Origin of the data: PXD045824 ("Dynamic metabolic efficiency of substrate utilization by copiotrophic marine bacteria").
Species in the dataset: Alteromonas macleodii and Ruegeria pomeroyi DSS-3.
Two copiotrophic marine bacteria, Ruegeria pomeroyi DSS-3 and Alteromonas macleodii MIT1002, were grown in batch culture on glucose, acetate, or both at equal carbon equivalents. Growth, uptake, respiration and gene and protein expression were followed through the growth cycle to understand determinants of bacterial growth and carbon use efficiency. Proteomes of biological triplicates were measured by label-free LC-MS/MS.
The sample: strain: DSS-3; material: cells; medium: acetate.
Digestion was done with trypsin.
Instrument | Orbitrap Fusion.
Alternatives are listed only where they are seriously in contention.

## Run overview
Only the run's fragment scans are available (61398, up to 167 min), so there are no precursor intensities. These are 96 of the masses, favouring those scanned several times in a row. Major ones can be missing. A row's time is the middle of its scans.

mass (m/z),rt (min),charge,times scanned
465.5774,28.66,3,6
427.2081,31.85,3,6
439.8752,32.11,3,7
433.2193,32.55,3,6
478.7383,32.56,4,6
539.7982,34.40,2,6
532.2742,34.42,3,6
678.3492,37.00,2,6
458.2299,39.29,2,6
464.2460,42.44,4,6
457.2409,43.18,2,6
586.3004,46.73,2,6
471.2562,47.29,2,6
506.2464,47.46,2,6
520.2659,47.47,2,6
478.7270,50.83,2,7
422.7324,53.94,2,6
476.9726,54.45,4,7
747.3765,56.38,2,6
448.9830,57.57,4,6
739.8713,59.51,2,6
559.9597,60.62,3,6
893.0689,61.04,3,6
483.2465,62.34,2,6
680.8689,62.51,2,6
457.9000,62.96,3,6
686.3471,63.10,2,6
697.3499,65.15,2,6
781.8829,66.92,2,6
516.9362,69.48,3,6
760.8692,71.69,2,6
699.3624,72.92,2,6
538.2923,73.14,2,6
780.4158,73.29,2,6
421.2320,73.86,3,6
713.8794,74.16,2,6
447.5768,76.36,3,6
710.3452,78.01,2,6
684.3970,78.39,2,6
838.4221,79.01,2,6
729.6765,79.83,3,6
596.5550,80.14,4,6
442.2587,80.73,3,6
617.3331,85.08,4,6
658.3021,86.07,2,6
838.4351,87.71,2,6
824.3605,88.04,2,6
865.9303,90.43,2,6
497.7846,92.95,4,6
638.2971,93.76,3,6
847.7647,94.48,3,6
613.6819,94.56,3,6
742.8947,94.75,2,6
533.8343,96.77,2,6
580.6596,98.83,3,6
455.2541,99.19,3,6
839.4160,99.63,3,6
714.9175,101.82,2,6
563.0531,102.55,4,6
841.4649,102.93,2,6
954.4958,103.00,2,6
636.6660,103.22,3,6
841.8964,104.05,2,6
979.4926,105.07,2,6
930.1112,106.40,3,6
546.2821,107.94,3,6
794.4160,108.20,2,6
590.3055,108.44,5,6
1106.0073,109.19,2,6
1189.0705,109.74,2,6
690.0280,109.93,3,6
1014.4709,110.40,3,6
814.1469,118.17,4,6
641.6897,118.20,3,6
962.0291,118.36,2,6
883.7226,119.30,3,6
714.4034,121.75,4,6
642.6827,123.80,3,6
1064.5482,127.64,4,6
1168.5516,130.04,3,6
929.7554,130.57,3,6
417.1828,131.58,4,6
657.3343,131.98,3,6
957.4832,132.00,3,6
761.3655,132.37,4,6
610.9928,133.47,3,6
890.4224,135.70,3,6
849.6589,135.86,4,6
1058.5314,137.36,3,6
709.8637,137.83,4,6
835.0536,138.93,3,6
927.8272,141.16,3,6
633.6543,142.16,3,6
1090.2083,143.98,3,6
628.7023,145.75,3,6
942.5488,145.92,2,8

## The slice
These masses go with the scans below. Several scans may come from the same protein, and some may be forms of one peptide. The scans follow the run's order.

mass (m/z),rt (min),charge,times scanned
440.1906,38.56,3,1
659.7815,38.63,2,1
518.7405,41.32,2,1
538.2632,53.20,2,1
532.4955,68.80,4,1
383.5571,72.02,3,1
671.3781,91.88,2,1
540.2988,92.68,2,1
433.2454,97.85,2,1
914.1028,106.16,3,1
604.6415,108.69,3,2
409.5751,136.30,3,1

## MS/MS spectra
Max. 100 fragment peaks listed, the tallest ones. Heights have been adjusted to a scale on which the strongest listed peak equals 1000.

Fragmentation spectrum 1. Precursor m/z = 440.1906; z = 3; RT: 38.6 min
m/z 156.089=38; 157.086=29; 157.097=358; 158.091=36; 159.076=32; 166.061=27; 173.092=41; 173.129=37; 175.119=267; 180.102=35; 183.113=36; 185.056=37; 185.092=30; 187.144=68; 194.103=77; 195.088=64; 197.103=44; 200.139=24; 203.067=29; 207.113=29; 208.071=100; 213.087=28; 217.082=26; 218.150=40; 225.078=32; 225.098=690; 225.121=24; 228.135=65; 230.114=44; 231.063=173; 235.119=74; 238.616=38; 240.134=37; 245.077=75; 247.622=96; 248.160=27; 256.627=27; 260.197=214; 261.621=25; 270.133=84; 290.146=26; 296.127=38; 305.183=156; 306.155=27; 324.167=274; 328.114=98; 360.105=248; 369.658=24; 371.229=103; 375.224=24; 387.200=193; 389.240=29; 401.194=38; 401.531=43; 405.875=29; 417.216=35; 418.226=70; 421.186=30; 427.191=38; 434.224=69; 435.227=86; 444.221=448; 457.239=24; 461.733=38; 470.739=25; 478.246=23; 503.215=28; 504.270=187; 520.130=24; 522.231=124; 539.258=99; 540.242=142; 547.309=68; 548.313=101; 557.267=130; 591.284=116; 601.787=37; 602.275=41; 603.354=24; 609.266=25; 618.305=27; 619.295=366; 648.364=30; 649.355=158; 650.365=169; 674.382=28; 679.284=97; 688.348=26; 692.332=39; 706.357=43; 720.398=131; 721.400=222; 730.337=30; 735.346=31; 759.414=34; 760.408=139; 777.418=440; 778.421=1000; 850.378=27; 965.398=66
Assignment: SHVDTC[Carbamidomethyl]DDELK
Posterior probability: 0.99
From: Cytosine deaminase, putative (SPO2806, Q5LPP2)
Ions assigned:
  197.10 a2
  225.10 b2
  260.20 y2
  261.62 b5-H2O++
  306.16 b3-H2O
  324.17 b3
  360.11 internal-DDE
  371.23 y3-H2O
  389.24 y3
  421.19 b4-H2O
  504.27 y4
  522.23 b5-H2O
  540.24 b5
  619.30 y5
Probable second peptide in the scan: VQKDDGSFGPDR, 3+, precursor 440.88. Ions: y1 175.12, b2 228.14, y2 290.15, y3 387.20, y4 444.22, b7 730.34, y7 735.35, y9 965.40

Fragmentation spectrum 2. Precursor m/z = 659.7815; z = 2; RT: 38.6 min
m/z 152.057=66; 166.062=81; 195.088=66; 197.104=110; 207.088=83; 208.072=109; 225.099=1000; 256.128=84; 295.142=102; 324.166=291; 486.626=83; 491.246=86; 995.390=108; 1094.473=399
Assignment: SHVDTC[Carbamidomethyl]DDELK
Posterior probability: 0.60
From: Cytosine deaminase, putative (SPO2806, Q5LPP2), if the peptide is right
Ions assigned:
  197.10 a2
  207.09 b2-H2O
  225.10 b2
  324.17 b3
  995.39 y8
  1094.47 y9

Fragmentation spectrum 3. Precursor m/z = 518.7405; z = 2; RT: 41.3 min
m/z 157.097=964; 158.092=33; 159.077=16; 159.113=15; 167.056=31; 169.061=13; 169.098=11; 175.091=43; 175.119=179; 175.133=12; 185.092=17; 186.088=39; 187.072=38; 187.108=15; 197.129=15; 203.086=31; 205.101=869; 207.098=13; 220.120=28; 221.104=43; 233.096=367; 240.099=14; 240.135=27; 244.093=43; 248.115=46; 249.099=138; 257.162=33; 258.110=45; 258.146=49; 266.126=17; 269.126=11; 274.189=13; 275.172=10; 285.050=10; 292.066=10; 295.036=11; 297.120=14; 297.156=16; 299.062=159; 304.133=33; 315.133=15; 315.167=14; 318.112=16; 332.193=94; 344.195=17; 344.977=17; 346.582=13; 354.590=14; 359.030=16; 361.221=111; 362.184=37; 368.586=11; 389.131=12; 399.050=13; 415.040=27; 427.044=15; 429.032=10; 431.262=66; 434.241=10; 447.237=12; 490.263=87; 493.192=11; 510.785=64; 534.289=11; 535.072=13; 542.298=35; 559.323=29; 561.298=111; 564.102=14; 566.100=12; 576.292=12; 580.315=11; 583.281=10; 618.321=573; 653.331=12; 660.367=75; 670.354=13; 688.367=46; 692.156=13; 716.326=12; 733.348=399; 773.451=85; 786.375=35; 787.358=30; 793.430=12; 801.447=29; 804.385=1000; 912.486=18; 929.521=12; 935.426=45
Assignment: TMADGAESVR
Posterior probability: 0.99
From: Cytosine deaminase, putative (SPO2806, Q5LPP2)
Ions assigned:
  158.09 y1-NH3
  159.08 internal-AD-CO
  159.11 internal-SV-CO
  169.10 internal-SV-H2O
  175.09 internal-MA-CO
  175.12 y1
  187.07 internal-AD
  187.11 internal-SV
  203.09 internal-MA
  205.10 a2
  233.10 b2
  240.10 internal-GAE-H2O
  244.09 internal-ADG
  257.16 y2-NH3
  258.11 internal-GAE
  274.19 y2
  304.13 b3
  315.13 internal-ADGA
  318.11 internal-MAD
  344.20 y3-NH3
  361.22 y3
  490.26 y4
  561.30 y5
  618.32 y6
  716.33 y7-NH3
  733.35 y7
  786.38 y8-H2O
  787.36 y8-NH3
  804.39 y8
  935.43 y9

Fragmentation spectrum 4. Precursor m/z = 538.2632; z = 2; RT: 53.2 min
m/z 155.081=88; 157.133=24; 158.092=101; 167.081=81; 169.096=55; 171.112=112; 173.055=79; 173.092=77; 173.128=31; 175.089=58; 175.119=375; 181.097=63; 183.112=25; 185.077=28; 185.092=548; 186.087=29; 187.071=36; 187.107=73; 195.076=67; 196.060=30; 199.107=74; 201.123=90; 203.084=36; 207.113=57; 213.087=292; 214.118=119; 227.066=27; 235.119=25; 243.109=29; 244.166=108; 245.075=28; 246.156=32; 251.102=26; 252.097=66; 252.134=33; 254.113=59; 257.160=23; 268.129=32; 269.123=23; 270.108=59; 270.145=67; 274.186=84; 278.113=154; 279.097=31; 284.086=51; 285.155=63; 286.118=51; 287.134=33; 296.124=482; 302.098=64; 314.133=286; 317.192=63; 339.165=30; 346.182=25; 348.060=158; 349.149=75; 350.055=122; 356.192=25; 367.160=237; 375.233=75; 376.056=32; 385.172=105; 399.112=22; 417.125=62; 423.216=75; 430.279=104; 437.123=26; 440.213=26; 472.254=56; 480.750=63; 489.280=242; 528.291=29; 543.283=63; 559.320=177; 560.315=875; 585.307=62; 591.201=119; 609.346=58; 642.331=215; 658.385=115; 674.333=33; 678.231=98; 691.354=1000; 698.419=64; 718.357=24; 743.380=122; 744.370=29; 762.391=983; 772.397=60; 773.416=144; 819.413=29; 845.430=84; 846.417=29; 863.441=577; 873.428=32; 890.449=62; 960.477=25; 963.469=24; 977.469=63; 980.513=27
Assignment: DPTAMANTVR
Posterior probability: 0.99
From: Cytosine deaminase, putative (SPO2806, Q5LPP2)
Ions assigned:
  155.08 internal-TA-H2O
  158.09 y1-NH3
  171.11 internal-PT-CO
  173.09 internal-TA
  173.13 internal-TV-CO
  175.09 internal-AM-CO
  175.12 y1
  181.10 internal-PT-H2O
  183.11 internal-TV-H2O
  185.09 a2
  186.09 internal-AN
  195.08 b2-H2O
  199.11 internal-PT
  201.12 internal-TV
  203.08 internal-AM
  213.09 b2
  252.13 internal-PTA-H2O
  257.16 y2-NH3
  269.12 internal-ANT-H2O
  270.15 internal-PTA
  274.19 y2
  287.13 internal-ANT
  296.12 b3-H2O
  314.13 b3
  346.18 y6++
  367.16 b4-H2O
  375.23 y3
  385.17 b4
  423.22 y8-H2O++
  472.25 y4-NH3
  480.75 y9++
  489.28 y4
  543.28 y5-NH3
  560.32 y5
  674.33 y6-NH3
  691.35 y6
  744.37 y7-H2O
  762.39 y7
  845.43 y8-H2O
  846.42 y8-NH3
  863.44 y8
  960.48 y9

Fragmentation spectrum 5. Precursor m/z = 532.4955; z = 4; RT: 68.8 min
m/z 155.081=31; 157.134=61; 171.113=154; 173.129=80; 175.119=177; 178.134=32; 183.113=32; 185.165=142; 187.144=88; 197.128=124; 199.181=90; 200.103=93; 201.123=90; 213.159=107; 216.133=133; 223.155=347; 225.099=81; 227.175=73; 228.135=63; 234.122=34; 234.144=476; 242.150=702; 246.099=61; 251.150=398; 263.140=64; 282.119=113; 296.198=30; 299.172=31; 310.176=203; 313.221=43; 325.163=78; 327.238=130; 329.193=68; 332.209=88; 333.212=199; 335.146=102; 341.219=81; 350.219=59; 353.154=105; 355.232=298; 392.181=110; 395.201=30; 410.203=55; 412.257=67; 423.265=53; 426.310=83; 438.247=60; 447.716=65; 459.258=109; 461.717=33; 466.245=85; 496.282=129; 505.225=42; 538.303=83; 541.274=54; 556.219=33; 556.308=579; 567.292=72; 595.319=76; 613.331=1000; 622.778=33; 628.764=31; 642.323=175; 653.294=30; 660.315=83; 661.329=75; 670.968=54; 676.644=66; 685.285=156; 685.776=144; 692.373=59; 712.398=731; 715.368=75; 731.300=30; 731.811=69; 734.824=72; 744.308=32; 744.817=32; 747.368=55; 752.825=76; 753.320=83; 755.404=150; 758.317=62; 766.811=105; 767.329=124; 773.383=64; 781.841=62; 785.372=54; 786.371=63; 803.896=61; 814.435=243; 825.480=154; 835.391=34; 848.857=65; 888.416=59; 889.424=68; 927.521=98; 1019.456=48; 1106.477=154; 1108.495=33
Assignment: VAGSHLTSMHSMDNYYVSK
Posterior probability: 0.99
From: Cytosine deaminase, putative (SPO2806, Q5LPP2)
Ions assigned:
  171.11 b2
  216.13 y2-H2O
  228.14 b3
  234.14 y2
  333.21 y3
  496.28 y4
  642.32 y5-NH3
  676.64 y18+++
  731.30 y12++
  734.82 b14++
  773.38 y6
  781.84 y13++
  888.42 y7
  1019.46 y8
  1106.48 y9

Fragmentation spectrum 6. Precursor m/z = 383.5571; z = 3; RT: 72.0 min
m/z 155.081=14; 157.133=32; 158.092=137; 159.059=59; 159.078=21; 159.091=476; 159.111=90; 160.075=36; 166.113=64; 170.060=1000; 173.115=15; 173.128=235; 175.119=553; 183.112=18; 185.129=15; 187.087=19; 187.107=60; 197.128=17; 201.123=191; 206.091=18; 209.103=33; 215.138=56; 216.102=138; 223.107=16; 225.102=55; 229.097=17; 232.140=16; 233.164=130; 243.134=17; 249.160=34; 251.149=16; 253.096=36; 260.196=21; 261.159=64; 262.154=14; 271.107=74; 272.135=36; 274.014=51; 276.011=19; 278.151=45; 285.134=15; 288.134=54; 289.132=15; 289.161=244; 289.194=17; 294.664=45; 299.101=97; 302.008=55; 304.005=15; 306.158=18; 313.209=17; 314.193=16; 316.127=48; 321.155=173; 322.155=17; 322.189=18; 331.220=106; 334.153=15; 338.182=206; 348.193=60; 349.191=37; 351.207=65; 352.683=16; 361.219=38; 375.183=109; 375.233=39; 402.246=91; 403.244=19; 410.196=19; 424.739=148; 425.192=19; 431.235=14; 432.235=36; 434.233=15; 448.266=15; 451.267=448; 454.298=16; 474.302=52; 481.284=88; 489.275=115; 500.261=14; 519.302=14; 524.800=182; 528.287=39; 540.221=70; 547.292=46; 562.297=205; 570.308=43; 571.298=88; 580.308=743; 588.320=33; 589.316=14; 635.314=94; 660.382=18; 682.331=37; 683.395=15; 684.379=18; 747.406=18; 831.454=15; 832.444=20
Assignment: VSIFIAADRR isolated at M+1
Posterior probability: 0.90
From: Pyridoxine 5'-phosphate synthase (pdxJ, Q3V7J3)
Ions assigned:
  158.09 y1-NH3
  159.11 a2
  166.11 y2++
  175.12 y1
  187.11 b2
  294.66 y5++
  313.21 y2-H2O
  314.19 y2-NH3
  331.22 y2
  348.19 internal-SIF
  351.21 y6++
  424.74 y7++
  481.28 y8++
  500.26 y4-NH3
  524.80 y9++
  570.31 y5-H2O
  571.30 y5-NH3
  588.32 y5
  683.40 y6-H2O
  684.38 y6-NH3
  831.45 y7-NH3
Probable second peptide in the scan: GPAHLALSLGGR, 3+, precursor 383.56. Ions: b2 155.08, y2 232.14, y3 289.16, y4 402.25, y5 489.28, b7 660.38

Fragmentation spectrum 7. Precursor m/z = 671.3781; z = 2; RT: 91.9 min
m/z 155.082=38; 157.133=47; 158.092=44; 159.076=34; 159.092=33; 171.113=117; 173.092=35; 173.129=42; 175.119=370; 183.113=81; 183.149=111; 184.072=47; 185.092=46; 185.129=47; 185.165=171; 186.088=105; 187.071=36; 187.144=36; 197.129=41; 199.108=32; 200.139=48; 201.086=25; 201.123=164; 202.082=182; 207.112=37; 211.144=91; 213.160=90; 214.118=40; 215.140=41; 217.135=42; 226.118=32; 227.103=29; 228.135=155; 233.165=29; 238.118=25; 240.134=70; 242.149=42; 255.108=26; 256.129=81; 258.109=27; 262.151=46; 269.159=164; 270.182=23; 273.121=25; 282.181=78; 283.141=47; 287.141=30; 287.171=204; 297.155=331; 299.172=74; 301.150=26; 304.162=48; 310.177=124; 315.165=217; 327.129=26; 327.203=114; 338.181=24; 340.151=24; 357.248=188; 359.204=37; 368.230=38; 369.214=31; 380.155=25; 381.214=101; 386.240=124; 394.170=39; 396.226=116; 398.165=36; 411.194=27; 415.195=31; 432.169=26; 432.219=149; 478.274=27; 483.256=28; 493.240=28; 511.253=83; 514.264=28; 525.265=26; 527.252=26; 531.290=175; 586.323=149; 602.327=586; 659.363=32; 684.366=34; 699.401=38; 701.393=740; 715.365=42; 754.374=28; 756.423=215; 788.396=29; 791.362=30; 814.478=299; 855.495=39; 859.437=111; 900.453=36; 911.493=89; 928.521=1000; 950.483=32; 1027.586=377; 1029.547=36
Assignment: GGSLVNLVAVQER
Posterior probability: 0.99
From: 3-hydroxybenzoate 6-hydroxylase (nahG, Q5LQI0)
Ions assigned:
  158.09 y1-NH3
  171.11 internal-VA
  173.13 internal-SL-CO
  175.12 y1
  183.11 internal-SL-H2O
  184.07 b3-H2O
  185.17 internal-LV-CO
  200.14 internal-NL-CO
  201.12 internal-SL
  202.08 b3
  213.16 internal-LV
  214.12 internal-VN
  228.14 internal-NL
  258.11 internal-QE
  270.18 internal-VAV
  287.17 a4
  297.16 b4-H2O
  299.17 internal-AVQ
  304.16 y2
  315.17 b4
  327.20 internal-LVN
  396.23 b5-H2O
  415.20 y3-NH3
  432.22 y3
  511.25 b6-NH3
  514.26 y4-NH3
  531.29 y4
  602.33 y5
  684.37 y6-NH3
  701.39 y6
  814.48 y7
  911.49 y8-NH3
  928.52 y8
  1027.59 y9
Probable second peptide in the scan: QTSDIGLGQSTAVGIGGDPIK, 3+, precursor 672.02. Ions: y3 357.25, b4 432.17, y6 586.32, y7 699.40, b7 715.37, y8 756.42, y9 855.50

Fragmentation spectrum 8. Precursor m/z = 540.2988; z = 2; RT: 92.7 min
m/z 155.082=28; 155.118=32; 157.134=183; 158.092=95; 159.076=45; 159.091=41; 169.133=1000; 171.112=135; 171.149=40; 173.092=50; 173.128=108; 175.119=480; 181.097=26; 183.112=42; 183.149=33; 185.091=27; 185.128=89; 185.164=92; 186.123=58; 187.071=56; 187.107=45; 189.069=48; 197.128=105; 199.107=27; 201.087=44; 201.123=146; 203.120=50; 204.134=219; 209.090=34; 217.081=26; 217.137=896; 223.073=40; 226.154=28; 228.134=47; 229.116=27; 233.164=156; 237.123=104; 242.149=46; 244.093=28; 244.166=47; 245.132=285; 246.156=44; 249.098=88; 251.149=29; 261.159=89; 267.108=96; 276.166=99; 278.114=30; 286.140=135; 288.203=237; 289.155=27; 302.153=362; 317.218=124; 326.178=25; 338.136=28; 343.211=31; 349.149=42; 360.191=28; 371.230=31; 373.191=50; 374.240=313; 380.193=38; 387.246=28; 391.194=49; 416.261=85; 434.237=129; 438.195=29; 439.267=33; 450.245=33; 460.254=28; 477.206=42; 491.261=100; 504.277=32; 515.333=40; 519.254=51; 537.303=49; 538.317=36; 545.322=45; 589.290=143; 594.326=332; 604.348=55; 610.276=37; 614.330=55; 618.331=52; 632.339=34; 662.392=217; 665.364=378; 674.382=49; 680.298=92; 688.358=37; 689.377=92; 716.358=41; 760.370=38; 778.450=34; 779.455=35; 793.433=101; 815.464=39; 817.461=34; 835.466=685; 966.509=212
Assignment: IMGLAGYGLGK
Posterior probability: 0.99
From: Cytosine deaminase, putative (SPO2806, Q5LPP2)
Ions assigned:
  186.12 y2-H2O
  187.11 y2-NH3
  204.13 y2
  217.14 a2
  228.13 internal-GLG
  242.15 internal-GLA
  245.13 b2
  278.11 internal-GYG
  289.16 y6-NH3++
  302.15 b3
  317.22 y3
  349.15 internal-AGYG
  373.19 internal-MGLA
  374.24 y4
  391.19 internal-GYGL
  537.30 y5
  594.33 y6
  665.36 y7
  778.45 y8
  835.47 y9
  966.51 y10

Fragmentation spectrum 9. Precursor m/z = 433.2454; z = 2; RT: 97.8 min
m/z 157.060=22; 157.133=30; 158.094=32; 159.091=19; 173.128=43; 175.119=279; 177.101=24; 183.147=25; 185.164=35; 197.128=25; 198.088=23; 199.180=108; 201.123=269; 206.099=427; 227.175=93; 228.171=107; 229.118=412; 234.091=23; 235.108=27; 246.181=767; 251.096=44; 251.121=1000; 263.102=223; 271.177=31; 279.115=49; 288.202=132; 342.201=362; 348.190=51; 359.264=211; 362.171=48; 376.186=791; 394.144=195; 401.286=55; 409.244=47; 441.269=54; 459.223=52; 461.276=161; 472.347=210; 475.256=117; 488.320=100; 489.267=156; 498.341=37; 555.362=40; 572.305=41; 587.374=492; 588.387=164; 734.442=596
Assignment: MFDLIVK
Posterior probability: 0.99
From: Cytosine deaminase, putative (SPO2806, Q5LPP2)
Ions assigned:
  199.18 internal-LI-CO
  201.12 internal-DL-CO
  227.18 internal-LI
  228.17 y2-H2O
  229.12 internal-DL
  235.11 internal-FD-CO
  246.18 y2
  251.12 a2
  263.10 internal-FD
  279.12 b2
  342.20 internal-DLI
  359.26 y3
  376.19 internal-FDL
  394.14 b3
  441.27 internal-DLIV
  472.35 y4
  489.27 internal-FDLI
  587.37 y5
  734.44 y6

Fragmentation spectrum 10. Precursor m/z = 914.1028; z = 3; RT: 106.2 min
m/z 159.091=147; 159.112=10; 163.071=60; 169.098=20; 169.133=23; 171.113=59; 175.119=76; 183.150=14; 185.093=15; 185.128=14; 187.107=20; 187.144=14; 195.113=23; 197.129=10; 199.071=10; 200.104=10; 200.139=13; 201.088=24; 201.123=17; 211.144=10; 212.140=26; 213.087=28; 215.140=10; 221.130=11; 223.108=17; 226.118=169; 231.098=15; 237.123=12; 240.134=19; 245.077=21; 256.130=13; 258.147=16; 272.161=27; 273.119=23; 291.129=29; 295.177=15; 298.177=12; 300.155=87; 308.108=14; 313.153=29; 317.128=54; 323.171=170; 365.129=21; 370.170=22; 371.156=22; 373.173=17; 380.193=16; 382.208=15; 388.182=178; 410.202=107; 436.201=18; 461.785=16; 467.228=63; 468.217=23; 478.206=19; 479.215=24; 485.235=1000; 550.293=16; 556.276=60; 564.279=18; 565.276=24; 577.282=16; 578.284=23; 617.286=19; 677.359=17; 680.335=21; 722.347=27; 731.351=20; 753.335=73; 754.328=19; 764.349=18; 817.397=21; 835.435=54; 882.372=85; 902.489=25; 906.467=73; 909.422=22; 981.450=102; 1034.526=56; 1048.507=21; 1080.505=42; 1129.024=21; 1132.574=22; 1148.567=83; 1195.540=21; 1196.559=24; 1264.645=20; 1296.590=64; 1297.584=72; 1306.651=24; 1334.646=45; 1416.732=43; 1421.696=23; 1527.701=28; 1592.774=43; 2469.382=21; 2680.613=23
Assignment: SAPVTHELAGAGGWSGLDETTFAPPQSG
Posterior probability: 0.90
From: Cytosine deaminase, putative (SPO2806, Q5LPP2)
Ions assigned:
  159.09 immonium W
  163.07 y2
  169.10 internal-AP
  169.13 internal-PV-CO
  171.11 internal-GL
  185.13 internal-LA
  195.11 internal-PP
  197.13 internal-PV
  200.10 internal-AGA
  201.12 internal-VT
  213.09 internal-ET-H2O
  226.12 internal-PQ
  231.10 internal-ET
  240.13 internal-SGL-H2O
  245.08 internal-DE
  256.13 b3
  258.15 internal-SGL
  273.12 y3-H2O
  291.13 y3
  298.18 internal-PVT
  313.15 internal-PQS
  323.17 internal-PPQ
  370.17 y4-H2O
  371.16 y4-NH3
  373.17 internal-SGLD
  380.19 internal-HEL
  388.18 y4
  410.20 internal-PPQS
  467.23 y5-H2O
  479.22 internal-ETTF
  485.24 y5
  556.28 y6
  564.28 internal-PVTHE
  677.36 internal-PVTHEL
  722.35 b7
  835.44 b8
  906.47 b9
  909.42 b19-H2O++
  1034.53 b11
  1148.57 b13
  1306.65 a14
  1334.65 b14

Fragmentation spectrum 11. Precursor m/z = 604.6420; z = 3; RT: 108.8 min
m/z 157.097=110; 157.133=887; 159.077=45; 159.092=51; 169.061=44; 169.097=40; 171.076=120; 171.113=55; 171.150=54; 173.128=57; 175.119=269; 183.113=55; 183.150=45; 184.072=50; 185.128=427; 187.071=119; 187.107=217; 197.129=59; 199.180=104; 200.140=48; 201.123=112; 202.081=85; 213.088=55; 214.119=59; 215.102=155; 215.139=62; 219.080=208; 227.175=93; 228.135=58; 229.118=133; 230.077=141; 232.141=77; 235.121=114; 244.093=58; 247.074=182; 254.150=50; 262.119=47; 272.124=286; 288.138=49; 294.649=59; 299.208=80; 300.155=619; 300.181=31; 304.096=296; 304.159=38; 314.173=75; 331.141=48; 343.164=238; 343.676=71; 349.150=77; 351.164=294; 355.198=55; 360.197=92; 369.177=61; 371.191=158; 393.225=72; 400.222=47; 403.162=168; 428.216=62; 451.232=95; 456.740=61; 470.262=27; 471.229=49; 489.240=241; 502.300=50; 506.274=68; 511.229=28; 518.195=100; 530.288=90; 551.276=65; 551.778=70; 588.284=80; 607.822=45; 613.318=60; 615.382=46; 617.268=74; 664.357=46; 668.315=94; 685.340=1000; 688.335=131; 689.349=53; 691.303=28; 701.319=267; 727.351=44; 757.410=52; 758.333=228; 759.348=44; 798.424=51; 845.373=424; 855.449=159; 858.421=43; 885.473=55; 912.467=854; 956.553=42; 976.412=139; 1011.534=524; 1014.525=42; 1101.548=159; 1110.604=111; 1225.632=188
Assignment: ALDMGVDVVGGIPHFER
Posterior probability: 0.99
From: Cytosine deaminase, putative (SPO2806, Q5LPP2)
Ions assigned:
  157.10 internal-GV
  157.13 a2
  171.11 internal-GI
  175.12 y1
  185.13 b2
  187.11 internal-VD-CO
  201.12 internal-LD-CO
  214.12 internal-VGG
  215.10 internal-VD
  219.08 internal-DM-CO
  228.14 internal-GGI
  229.12 internal-LD
  235.12 internal-PH
  247.07 internal-DM
  272.12 internal-GVD
  288.14 internal-MGV
  294.65 y4++
  300.16 b3
  304.10 internal-DMG
  304.16 y2
  314.17 internal-VDV
  371.19 internal-GVDV
  403.16 internal-DMGV
  451.23 y3
  456.74 y8++
  506.27 y9++
  511.23 internal-PHFE
  588.28 y4
  613.32 y11++
  668.32 y5-NH3
  685.34 y5
  798.42 y6
  855.45 y7
  912.47 y8
  1011.53 y9
  1110.60 y10
  1225.63 y11
Probable second peptide in the scan: EGLSVLLSEQNLHFAR, 3+, precursor 604.99. Ions: b2 187.07, y3 393.23, y6 757.41, y7 885.47, y9 1101.55

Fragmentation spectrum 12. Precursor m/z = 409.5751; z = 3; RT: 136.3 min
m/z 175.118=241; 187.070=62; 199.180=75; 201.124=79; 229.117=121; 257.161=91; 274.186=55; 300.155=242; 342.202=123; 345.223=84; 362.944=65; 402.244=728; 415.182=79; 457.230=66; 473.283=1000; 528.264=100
Assignment: ADLIDLLAGAVR
Posterior probability: 0.99
From: 3-hydroxybenzoate 6-hydroxylase (nahG, Q5LQI0)
Ions assigned:
  175.12 y1
  187.07 b2
  201.12 internal-DL-CO
  229.12 internal-DL
  257.16 y2-NH3
  274.19 y2
  300.16 b3
  342.20 internal-DLI
  345.22 y3
  402.24 y4
  457.23 internal-DLID
  473.28 y5
  528.26 b5

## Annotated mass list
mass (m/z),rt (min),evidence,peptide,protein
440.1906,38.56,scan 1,SHVDTC[Carbamidomethyl]DDELK,"Cytosine deaminase, putative (Q5LPP2)"
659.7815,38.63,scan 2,SHVDTC[Carbamidomethyl]DDELK (uncertain),"Cytosine deaminase, putative (Q5LPP2), if the peptide is right"
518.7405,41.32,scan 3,TMADGAESVR,"Cytosine deaminase, putative (Q5LPP2)"
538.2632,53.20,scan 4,DPTAMANTVR,"Cytosine deaminase, putative (Q5LPP2)"
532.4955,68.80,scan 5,VAGSHLTSMHSMDNYYVSK,"Cytosine deaminase, putative (Q5LPP2)"
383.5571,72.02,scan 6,VSIFIAADRR isolated at M+1,pdxJ
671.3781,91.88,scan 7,GGSLVNLVAVQER,nahG
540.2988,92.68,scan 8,IMGLAGYGLGK,"Cytosine deaminase, putative (Q5LPP2)"
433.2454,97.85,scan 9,MFDLIVK,"Cytosine deaminase, putative (Q5LPP2)"
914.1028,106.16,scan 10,SAPVTHELAGAGGWSGLDETTFAPPQSG,"Cytosine deaminase, putative (Q5LPP2)"
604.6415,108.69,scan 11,ALDMGVDVVGGIPHFER,"Cytosine deaminase, putative (Q5LPP2)"
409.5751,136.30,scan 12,ADLIDLLAGAVR,nahG

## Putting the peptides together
- Scans 1, 3, 4, 5, 8, 9, 10 and 11: 8 peptides of Cytosine deaminase, putative (SPO2806, Q5LPP2). These scans cover residues 1-7, 117-127, 158-194, 238-256, 356-366 and 403-430 of its 430 residues. Scan 2 may belong here too.
- Scans 7 and 12: 2 peptides of 3-hydroxybenzoate 6-hydroxylase (nahG, Q5LQI0). These scans cover residues 105-116 and 211-223 of its 388 residues.